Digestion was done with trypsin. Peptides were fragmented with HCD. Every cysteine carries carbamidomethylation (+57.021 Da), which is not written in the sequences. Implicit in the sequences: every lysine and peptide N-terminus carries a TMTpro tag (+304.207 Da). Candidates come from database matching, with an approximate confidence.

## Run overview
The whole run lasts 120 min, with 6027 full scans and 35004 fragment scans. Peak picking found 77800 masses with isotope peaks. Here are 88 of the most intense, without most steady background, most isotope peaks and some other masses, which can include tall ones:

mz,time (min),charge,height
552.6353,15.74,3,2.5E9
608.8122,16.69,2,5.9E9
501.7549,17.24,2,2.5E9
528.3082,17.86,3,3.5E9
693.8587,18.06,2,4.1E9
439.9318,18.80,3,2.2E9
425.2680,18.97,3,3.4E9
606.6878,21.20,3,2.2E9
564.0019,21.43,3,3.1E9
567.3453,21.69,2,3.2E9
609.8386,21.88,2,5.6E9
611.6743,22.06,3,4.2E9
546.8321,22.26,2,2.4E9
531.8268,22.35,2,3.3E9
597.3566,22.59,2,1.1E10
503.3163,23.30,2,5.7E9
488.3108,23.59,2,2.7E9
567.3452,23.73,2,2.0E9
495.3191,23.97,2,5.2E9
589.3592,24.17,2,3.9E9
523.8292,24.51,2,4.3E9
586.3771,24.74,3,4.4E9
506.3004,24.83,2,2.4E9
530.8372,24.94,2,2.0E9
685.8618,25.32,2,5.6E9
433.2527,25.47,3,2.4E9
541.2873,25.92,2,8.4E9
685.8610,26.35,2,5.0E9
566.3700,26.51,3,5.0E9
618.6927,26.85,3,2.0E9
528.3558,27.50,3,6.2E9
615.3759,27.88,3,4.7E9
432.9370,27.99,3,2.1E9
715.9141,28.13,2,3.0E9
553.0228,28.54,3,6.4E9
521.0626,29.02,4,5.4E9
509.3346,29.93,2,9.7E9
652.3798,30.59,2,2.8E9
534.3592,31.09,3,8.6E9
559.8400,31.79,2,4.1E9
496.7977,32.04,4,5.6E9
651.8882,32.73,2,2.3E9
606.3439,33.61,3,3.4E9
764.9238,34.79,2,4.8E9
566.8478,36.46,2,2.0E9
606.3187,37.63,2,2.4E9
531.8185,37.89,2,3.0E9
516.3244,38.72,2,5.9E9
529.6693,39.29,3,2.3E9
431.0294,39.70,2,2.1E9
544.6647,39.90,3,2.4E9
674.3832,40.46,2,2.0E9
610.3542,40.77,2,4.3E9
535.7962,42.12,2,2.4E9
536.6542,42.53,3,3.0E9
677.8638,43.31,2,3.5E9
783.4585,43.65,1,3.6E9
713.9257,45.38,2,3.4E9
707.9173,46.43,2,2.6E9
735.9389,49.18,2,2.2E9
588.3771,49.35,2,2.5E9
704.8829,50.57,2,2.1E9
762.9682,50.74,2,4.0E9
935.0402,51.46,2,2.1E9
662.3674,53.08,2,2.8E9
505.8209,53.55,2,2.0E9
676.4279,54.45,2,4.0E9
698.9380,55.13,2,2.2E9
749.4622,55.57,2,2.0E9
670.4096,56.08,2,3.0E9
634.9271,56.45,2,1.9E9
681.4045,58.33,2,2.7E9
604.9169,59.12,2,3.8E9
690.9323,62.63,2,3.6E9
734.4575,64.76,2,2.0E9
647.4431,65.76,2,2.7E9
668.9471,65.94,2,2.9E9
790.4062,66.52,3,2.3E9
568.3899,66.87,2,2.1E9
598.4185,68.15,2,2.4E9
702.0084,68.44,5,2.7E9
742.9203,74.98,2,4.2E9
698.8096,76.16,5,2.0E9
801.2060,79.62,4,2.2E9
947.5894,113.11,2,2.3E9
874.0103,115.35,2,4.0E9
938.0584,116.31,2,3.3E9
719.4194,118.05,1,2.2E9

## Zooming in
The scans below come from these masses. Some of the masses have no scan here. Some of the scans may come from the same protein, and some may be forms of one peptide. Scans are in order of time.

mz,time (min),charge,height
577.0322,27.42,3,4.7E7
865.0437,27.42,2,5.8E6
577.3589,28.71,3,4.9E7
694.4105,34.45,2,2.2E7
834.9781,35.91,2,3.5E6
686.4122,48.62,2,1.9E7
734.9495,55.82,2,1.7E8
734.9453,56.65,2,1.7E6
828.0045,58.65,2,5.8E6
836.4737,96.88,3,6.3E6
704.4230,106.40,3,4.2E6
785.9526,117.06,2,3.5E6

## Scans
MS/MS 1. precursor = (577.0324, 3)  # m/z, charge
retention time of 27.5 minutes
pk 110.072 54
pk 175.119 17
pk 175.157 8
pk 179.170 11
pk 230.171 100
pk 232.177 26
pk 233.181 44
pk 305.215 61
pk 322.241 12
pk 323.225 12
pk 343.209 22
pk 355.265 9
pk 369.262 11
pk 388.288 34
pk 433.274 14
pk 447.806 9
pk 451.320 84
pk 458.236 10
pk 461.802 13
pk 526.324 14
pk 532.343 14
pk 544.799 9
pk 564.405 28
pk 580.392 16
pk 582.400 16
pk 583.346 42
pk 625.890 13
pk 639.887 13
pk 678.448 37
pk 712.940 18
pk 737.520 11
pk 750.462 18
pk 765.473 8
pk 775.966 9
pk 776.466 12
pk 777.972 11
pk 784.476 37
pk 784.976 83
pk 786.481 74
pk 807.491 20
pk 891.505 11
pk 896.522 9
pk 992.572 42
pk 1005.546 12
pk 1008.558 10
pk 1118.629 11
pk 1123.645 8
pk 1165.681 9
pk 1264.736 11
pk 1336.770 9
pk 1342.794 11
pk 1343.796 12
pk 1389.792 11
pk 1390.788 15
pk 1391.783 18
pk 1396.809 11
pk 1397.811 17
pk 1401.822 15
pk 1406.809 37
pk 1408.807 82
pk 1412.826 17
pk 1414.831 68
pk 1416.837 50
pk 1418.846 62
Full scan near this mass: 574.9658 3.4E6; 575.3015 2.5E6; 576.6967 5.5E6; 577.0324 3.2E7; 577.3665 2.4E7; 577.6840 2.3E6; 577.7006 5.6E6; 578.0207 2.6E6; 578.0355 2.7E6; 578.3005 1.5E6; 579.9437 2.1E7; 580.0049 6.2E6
First choice: KGQENLK
Certainty: 99%
Alternatives: nothing close
Protein: Striatin (STRN, O43815) (or a close relative)
Labelled peaks:
451.320  y1
564.405  y2
678.448  y3
807.491  y4
992.572  y6
737.520  b1
369.262  b1(2+)
461.802  b3(2+)
526.324  b4(2+)
1165.681  b5
583.346  b5(2+)
639.887  b6(2+)
305.215  cleaved tag

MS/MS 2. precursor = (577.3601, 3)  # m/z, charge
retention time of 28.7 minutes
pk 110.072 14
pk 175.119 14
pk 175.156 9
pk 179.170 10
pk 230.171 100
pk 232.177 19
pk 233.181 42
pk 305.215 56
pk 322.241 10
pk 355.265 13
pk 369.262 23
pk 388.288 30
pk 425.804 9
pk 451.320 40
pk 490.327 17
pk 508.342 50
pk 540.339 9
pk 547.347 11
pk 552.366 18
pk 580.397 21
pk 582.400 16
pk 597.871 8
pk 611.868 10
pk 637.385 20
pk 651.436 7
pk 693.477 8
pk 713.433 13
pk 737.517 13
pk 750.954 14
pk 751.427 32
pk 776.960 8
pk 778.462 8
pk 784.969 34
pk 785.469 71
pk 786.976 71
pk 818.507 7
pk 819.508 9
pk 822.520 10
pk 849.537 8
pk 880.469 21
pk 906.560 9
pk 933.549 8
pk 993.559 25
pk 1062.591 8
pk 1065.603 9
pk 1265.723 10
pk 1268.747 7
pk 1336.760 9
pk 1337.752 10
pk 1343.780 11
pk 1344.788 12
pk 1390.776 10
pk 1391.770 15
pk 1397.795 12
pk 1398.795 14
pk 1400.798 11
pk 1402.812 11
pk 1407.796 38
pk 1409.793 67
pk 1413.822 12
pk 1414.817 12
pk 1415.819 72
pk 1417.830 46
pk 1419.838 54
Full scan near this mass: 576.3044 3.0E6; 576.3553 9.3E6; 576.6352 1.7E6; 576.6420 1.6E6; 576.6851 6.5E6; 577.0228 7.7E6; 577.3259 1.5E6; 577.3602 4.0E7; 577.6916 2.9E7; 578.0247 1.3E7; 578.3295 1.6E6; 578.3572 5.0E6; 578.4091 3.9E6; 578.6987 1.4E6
First choice: KLENEGK
Certainty: 99%
Alternatives: nothing close
Protein: Transcription elongation factor A protein-like 4 (TCEAL4, Q96EI5)
Labelled peaks:
451.320  y1
508.342  y2
637.385  y3
751.427  y4
880.469  y5
993.559  y6
737.517  b1
369.262  b1(2+)
425.804  b2(2+)
490.327  b3(2+)
547.347  b4(2+)
611.868  b5(2+)
305.215  cleaved tag

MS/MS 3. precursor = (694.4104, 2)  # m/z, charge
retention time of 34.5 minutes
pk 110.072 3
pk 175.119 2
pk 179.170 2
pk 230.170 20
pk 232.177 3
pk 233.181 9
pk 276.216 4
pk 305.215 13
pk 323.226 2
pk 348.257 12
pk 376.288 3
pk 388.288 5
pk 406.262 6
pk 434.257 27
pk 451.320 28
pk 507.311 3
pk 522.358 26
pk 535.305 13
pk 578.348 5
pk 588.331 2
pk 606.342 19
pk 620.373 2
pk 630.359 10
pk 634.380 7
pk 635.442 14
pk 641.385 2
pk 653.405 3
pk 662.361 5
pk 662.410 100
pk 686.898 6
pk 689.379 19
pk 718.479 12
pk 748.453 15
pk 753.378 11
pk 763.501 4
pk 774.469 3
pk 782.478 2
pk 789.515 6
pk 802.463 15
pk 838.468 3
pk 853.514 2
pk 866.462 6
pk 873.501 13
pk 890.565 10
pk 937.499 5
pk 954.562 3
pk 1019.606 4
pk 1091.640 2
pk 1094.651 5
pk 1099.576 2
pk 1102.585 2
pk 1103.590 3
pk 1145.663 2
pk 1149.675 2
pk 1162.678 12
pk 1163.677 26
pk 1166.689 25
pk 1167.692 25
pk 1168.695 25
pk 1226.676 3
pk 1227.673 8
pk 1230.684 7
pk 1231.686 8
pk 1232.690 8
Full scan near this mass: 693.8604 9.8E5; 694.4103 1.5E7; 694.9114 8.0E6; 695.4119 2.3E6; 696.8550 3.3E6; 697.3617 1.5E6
First choice: ETAM[Oxidation]IAK
Certainty: 99%
Alternatives: nothing close
Protein: Striatin (STRN, O43815)
Labelled peaks:
451.320  y1
522.358  y2
635.442  y3
782.478  y4
853.514  y5
954.562  y6
434.257  b1
535.305  b2
606.342  b3
753.378  b4
866.462  b5
937.499  b6
718.479  y4-CH4SO
789.515  y5-CH4SO
890.565  y6-CH4SO
588.331  b3-H2O
689.379  b4-CH4SO
802.463  b5-CH4SO
873.501  b6-CH4SO
406.262  a1
507.311  a2
578.348  a3
838.468  a5
662.410  precursor-CH4SO(2+)
305.215  cleaved tag

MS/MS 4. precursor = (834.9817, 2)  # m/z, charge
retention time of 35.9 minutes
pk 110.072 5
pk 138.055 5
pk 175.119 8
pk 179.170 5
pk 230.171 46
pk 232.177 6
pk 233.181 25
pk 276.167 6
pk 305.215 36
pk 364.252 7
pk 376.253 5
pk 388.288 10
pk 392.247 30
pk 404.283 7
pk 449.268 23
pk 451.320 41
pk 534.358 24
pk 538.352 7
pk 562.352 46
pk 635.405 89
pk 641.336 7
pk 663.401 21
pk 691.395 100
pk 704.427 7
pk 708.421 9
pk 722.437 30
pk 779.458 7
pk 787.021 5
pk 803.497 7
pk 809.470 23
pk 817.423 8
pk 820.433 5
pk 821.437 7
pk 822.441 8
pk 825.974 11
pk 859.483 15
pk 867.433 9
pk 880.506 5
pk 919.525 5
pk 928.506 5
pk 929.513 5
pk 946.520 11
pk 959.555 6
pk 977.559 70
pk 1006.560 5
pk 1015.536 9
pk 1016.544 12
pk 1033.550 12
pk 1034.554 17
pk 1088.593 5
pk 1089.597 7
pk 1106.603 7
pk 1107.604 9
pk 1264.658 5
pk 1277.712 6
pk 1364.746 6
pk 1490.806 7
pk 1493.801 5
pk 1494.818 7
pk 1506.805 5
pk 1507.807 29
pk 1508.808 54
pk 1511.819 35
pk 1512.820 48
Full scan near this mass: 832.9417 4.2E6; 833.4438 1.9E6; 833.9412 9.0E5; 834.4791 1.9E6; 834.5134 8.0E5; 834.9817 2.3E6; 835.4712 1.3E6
First choice: SGLEPASSPSK at M+1
Certainty: 99%
Alternatives: nothing close
Protein: Nuclear receptor corepressor 2 (NCOR2, Q9Y618)
Labelled peaks:
451.320  y1
538.352  y2
635.405  y3
722.437  y4
809.470  y5
880.506  y6
977.559  y7
1106.603  y8
392.247  b1
449.268  b2
562.352  b3
691.395  b4
859.483  b6
946.520  b7
1033.550  b8
704.427  y4-H2O
959.555  y7-H2O
1088.593  y8-H2O
928.506  b7-H2O
1015.536  b8-H2O
364.252  a1
534.358  a3
663.401  a4
305.215  cleaved tag
929.513  b7-H2O 13C
1016.544  b8-H2O 13C
1034.554  b8 13C
1089.597  y8-H2O 13C
1107.604  y8 13C

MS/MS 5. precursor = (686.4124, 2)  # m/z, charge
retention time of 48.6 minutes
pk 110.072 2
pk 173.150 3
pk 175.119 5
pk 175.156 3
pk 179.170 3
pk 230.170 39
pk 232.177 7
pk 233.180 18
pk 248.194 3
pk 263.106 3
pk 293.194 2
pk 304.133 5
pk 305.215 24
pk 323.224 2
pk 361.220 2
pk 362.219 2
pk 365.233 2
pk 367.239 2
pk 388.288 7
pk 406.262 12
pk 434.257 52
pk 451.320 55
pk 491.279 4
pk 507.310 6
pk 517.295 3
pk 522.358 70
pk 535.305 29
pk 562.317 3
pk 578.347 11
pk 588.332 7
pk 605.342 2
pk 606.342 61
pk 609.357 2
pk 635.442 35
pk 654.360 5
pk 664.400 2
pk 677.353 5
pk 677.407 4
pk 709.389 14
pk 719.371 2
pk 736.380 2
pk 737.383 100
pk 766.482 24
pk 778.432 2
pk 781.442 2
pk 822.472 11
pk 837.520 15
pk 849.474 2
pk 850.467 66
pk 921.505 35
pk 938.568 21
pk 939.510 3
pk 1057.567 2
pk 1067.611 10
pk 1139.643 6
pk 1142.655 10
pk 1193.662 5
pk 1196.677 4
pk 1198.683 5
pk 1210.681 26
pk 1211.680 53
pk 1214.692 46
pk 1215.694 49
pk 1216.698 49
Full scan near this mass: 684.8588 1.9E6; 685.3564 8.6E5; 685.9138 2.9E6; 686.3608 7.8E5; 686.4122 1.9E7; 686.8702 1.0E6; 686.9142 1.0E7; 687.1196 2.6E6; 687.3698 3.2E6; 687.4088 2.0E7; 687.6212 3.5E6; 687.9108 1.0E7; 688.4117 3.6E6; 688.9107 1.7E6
Against scan 3, the neutral mass is about 16.00 Da lighter. The peaks in common include that scan's b1, b2, b3, y1, y2 and y3. Moved by the same mass: scan 3's b4 to 737.383, b5 to 850.467, b6 to 921.505, y4 to 766.482, y5 to 837.520.
First choice: ETAMIAK
Certainty: 99%
Alternatives: nothing close
Protein: Striatin (STRN, O43815)
Labelled peaks:
451.320  y1
522.358  y2
635.442  y3
766.482  y4
837.520  y5
938.568  y6
434.257  b1
535.305  b2
606.342  b3
737.383  b4
850.467  b5
921.505  b6
517.295  b2-H2O
588.332  b3-H2O
719.371  b4-H2O
406.262  a1
507.310  a2
578.347  a3
709.389  a4
822.472  a5
677.407  precursor-H2O(2+)
304.133  internal-TAM
305.215  cleaved tag

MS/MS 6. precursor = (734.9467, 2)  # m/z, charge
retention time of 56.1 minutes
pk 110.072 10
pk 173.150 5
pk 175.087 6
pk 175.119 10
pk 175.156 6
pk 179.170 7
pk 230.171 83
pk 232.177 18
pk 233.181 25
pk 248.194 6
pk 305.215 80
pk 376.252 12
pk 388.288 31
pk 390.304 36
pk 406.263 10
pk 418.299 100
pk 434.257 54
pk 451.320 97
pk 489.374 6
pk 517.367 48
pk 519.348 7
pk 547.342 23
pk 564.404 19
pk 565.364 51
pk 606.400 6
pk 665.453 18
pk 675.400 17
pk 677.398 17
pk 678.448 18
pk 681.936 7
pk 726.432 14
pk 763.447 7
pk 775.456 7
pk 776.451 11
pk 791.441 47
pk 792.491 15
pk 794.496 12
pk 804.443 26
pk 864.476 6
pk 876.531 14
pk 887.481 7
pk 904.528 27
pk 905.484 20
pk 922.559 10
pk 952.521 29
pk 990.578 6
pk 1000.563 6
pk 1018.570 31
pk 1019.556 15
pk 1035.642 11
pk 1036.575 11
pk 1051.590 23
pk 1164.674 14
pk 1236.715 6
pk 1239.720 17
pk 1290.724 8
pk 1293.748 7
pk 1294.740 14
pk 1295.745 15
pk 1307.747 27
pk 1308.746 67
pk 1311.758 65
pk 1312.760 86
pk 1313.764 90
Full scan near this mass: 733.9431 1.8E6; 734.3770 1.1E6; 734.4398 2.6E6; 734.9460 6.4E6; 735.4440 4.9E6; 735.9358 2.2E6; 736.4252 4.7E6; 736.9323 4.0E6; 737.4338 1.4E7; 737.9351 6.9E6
First choice: LVCNINK
Certainty: 99%
Alternatives: nothing close
Protein: Alpha-(1,6)-fucosyltransferase (FUT8, Q9BYC5)
Labelled peaks:
451.320  y1
565.364  y2
678.448  y3
792.491  y4
952.521  y5
1051.590  y6
418.299  b1
517.367  b2
677.398  b3
791.441  b4
904.528  b5
1018.570  b6
1000.563  b6-H2O
390.304  a1
489.374  a2
763.447  a4
876.531  a5
990.578  a6
726.432  precursor-NH3(2+)
305.215  cleaved tag
Apparently also in the isolation window: ELQETLK, 2+, precursor 734.95. Ions: b2 547.342, y2 564.404, y3 665.453, b3 675.400, y4 794.496, b4 804.443, y5 922.559, y6 1035.642

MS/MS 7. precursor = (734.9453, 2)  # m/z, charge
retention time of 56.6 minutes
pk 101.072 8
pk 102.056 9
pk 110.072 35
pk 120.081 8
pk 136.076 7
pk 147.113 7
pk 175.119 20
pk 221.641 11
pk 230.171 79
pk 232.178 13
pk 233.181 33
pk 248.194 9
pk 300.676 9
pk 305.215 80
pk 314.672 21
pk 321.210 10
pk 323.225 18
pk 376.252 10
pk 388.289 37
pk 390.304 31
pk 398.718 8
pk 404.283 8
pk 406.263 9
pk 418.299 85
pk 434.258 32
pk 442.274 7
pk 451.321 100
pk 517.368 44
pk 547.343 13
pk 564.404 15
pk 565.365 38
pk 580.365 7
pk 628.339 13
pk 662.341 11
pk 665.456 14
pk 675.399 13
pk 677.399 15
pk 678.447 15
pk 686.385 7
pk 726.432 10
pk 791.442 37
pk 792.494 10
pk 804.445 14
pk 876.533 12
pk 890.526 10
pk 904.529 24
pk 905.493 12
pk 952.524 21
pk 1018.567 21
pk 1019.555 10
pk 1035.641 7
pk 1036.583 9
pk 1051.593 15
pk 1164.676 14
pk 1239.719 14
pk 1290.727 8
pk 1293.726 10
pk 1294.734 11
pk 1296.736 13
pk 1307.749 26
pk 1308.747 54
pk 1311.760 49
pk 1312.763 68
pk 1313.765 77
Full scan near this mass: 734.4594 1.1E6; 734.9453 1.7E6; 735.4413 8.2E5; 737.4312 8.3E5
Same precursor as scan 6. The peaks in common include that scan's b5, b6, y1, y2, y3, y4, y5 and y6.
First choice: LVCNINK
Certainty: 99%
Alternatives: nothing close
Protein: Alpha-(1,6)-fucosyltransferase (FUT8, Q9BYC5)
Labelled peaks:
451.321  y1
565.365  y2
678.447  y3
792.494  y4
952.524  y5
1051.593  y6
418.299  b1
517.368  b2
677.399  b3
791.442  b4
904.529  b5
1018.567  b6
390.304  a1
876.533  a5
726.432  precursor-NH3(2+)
305.215  cleaved tag

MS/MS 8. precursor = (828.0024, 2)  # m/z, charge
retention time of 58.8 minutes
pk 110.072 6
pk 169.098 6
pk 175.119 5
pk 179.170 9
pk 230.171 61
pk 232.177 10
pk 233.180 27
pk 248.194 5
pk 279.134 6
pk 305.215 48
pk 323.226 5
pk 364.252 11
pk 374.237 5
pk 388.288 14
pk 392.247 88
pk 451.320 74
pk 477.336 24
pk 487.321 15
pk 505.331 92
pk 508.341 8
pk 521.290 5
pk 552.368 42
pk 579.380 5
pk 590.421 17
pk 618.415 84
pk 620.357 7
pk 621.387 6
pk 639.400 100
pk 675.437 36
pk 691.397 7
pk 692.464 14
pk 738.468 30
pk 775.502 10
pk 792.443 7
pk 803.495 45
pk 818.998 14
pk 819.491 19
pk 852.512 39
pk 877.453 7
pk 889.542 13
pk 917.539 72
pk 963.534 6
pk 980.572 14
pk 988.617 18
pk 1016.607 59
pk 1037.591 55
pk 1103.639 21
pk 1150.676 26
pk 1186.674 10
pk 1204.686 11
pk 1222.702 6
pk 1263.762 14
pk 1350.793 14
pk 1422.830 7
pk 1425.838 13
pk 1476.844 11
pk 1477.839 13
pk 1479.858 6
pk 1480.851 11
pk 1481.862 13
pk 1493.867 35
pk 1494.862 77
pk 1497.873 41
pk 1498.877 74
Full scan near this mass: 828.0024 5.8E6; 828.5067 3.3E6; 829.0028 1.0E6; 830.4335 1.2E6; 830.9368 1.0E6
First choice: SLLGQNVSTK
Certainty: 99%
Alternatives: nothing close
Protein: Trafficking protein particle complex subunit 9 (TRAPPC9, Q96Q05)
Labelled peaks:
451.320  y1
552.368  y2
639.400  y3
738.468  y4
852.512  y5
980.572  y6
1037.591  y7
1150.676  y8
1263.762  y9
392.247  b1
505.331  b2
618.415  b3
675.437  b4
803.495  b5
917.539  b6
1016.607  b7
1103.639  b8
1204.686  b9
621.387  y3-H2O
487.321  b2-H2O
1186.674  b9-H2O
364.252  a1
477.336  a2
590.421  a3
775.502  a5
889.542  a6
988.617  a7
818.998  precursor-H2O(2+)
819.491  precursor-NH3(2+)
305.215  cleaved tag
Apparently also in the isolation window: SEVATLTAAGK, 2+, precursor 828.50. Ions: y2 508.341, b2 521.290, y3 579.380, b3 620.357, b4 691.397, b5 792.443

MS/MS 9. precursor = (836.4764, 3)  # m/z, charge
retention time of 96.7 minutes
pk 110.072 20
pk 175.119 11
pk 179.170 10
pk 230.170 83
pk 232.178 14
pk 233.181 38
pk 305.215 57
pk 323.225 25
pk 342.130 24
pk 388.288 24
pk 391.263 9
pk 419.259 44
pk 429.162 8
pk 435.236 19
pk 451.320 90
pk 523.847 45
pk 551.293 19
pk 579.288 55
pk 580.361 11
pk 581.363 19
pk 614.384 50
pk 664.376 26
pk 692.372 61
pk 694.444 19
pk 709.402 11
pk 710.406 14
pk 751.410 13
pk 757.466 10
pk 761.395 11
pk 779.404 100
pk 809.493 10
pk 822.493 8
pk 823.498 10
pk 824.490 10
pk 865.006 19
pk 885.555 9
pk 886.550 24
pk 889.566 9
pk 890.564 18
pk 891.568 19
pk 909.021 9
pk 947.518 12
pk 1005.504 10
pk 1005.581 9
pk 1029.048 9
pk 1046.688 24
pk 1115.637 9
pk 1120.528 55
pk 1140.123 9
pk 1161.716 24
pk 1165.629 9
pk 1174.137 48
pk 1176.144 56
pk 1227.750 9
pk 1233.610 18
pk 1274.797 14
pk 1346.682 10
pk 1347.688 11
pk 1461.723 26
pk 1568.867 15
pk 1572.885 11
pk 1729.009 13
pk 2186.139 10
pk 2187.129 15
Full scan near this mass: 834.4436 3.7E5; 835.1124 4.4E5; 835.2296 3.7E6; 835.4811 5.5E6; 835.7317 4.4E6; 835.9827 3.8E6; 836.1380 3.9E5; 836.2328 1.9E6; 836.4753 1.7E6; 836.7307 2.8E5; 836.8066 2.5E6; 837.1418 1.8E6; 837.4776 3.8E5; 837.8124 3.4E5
First choice: NCLSPEDIIDKYK
Certainty: 99%
Alternatives: nothing close
Protein: Trafficking protein particle complex subunit 9 (TRAPPC9, Q96Q05)
Labelled peaks:
451.320  y1
614.384  y2
1046.688  y3
523.847  y3(2+)
1161.716  y4
581.363  y4(2+)
1274.797  y5
694.444  y6(2+)
1729.009  y9
865.006  y9(2+)
419.259  b1
579.288  b2
692.372  b3
779.404  b4
1005.504  b6
1120.528  b7
1233.610  b8
1461.723  b10
947.518  b11(2+)
1029.048  b12(2+)
761.395  b4-H2O
391.263  a1
551.293  a2
664.376  a3
751.410  a4
342.130  internal-PED
429.162  internal-SPED
824.490  internal-IDKY
305.215  cleaved tag

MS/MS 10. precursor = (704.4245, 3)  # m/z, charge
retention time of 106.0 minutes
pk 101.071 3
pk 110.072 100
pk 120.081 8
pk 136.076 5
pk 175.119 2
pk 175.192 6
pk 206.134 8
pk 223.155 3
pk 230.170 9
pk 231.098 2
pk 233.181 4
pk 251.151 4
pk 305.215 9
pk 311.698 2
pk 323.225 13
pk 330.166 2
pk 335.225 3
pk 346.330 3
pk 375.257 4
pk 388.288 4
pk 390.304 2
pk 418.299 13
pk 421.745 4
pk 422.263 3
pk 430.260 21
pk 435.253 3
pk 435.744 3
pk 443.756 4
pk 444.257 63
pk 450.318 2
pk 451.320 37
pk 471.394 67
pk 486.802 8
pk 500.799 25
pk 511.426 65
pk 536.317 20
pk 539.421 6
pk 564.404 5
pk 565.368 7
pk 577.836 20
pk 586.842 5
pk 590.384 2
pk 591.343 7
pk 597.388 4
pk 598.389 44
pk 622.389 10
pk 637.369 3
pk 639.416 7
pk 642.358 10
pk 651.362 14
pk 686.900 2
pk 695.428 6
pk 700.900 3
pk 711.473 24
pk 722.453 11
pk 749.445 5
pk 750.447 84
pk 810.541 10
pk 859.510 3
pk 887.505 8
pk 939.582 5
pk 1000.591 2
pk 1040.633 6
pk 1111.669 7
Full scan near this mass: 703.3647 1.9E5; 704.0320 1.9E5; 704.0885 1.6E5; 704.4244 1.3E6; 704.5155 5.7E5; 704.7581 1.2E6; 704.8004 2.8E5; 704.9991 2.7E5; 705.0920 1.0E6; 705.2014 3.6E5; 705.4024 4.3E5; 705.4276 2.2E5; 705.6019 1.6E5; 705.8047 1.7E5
First choice: LFGQHLATEVIFK
Certainty: 99%
Alternatives: nothing close
Protein: Torsin-1B (TOR1B, O14657)
Labelled peaks:
451.320  y1
598.389  y2
711.473  y3
810.541  y4
939.582  y5
1040.633  y6
1111.669  y7
418.299  b1
565.368  b2
622.389  b3
750.447  b4
887.505  b5
444.257  b5(2+)
1000.591  b6
500.799  b6(2+)
536.317  b7(2+)
586.842  b8(2+)
651.362  b9(2+)
700.900  b10(2+)
435.253  b5-H2O(2+)
435.744  b5-NH3(2+)
577.836  b8-H2O(2+)
642.358  b9-H2O(2+)
390.304  a1
722.453  a4
859.510  a5
223.155  internal-HL-CO
231.098  internal-TE
251.151  internal-HL
330.166  internal-TEV
101.071  immonium Q
110.072  immonium H
120.081  immonium F
305.215  cleaved tag

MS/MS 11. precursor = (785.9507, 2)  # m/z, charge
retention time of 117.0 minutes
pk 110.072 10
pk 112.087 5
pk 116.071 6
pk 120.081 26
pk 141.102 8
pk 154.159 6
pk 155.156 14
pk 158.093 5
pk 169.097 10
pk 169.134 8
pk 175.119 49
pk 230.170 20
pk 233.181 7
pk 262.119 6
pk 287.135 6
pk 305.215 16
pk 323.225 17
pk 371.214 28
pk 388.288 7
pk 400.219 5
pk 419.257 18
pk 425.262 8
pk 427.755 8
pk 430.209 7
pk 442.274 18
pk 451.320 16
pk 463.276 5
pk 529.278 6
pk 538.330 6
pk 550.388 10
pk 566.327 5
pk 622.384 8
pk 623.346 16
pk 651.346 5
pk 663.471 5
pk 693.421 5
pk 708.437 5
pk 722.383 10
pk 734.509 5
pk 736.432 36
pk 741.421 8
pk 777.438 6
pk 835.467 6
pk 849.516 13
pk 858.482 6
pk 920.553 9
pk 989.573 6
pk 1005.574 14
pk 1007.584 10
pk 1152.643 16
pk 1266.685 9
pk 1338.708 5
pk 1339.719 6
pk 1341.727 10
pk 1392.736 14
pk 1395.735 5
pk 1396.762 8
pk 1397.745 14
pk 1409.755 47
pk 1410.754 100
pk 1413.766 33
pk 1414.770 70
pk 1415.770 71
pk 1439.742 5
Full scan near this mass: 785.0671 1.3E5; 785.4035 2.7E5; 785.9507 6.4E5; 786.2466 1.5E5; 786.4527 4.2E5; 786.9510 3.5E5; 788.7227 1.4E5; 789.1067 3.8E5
First choice: NFGLIASFLER
Certainty: 99%
Alternatives: nothing close
Protein: Nuclear receptor corepressor 2 (NCOR2, Q9Y618)
Labelled peaks:
175.119  y1
651.346  y5
722.383  y6
835.467  y7
1005.574  y9
1152.643  y10
419.257  b1
566.327  b2
623.346  b3
736.432  b4
849.516  b5
920.553  b6
1007.584  b7
158.093  y1-NH3
287.135  y2-NH3
400.219  y3-NH3
989.573  b7-H2O
538.330  a2
708.437  a4
777.438  precursor-NH3(2+)
112.087  immonium R-NH3
120.081  immonium F
305.215  cleaved tag

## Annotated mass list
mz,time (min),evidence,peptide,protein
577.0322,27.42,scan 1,KGQENLK,STRN (or a close relative)
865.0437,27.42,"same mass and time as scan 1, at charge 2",KGQENLK,STRN (or a close relative)
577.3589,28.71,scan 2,KLENEGK,TCEAL4
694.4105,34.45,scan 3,ETAM[Oxidation]IAK,STRN
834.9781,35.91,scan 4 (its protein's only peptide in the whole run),SGLEPASSPSK at M+1,NCOR2 (rests on one peptide)
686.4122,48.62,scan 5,ETAMIAK,STRN
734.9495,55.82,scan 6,LVCNINK,FUT8
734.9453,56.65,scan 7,LVCNINK,FUT8
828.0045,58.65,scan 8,SLLGQNVSTK,TRAPPC9
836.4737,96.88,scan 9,NCLSPEDIIDKYK,TRAPPC9
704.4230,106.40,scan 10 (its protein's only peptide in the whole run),LFGQHLATEVIFK,TOR1B (rests on one peptide)
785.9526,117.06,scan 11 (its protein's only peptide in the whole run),NFGLIASFLER,NCOR2 (rests on one peptide)

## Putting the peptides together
- Scans 1, 3 and 5: 2 peptides of Striatin (STRN, O43815). These scans cover residues 89-95 and 215-221 of its 780 residues. 1 of the peptides could also come from a close relative.
- Scans 4 and 11: 2 peptides of Nuclear receptor corepressor 2 (NCOR2, Q9Y618). These scans cover residues 450-460 and 1964-1974 of its 2514 residues.
- Scans 8 and 9: 2 peptides of Trafficking protein particle complex subunit 9 (TRAPPC9, Q96Q05). These scans cover residues 316-328 and 559-568 of its 1148 residues.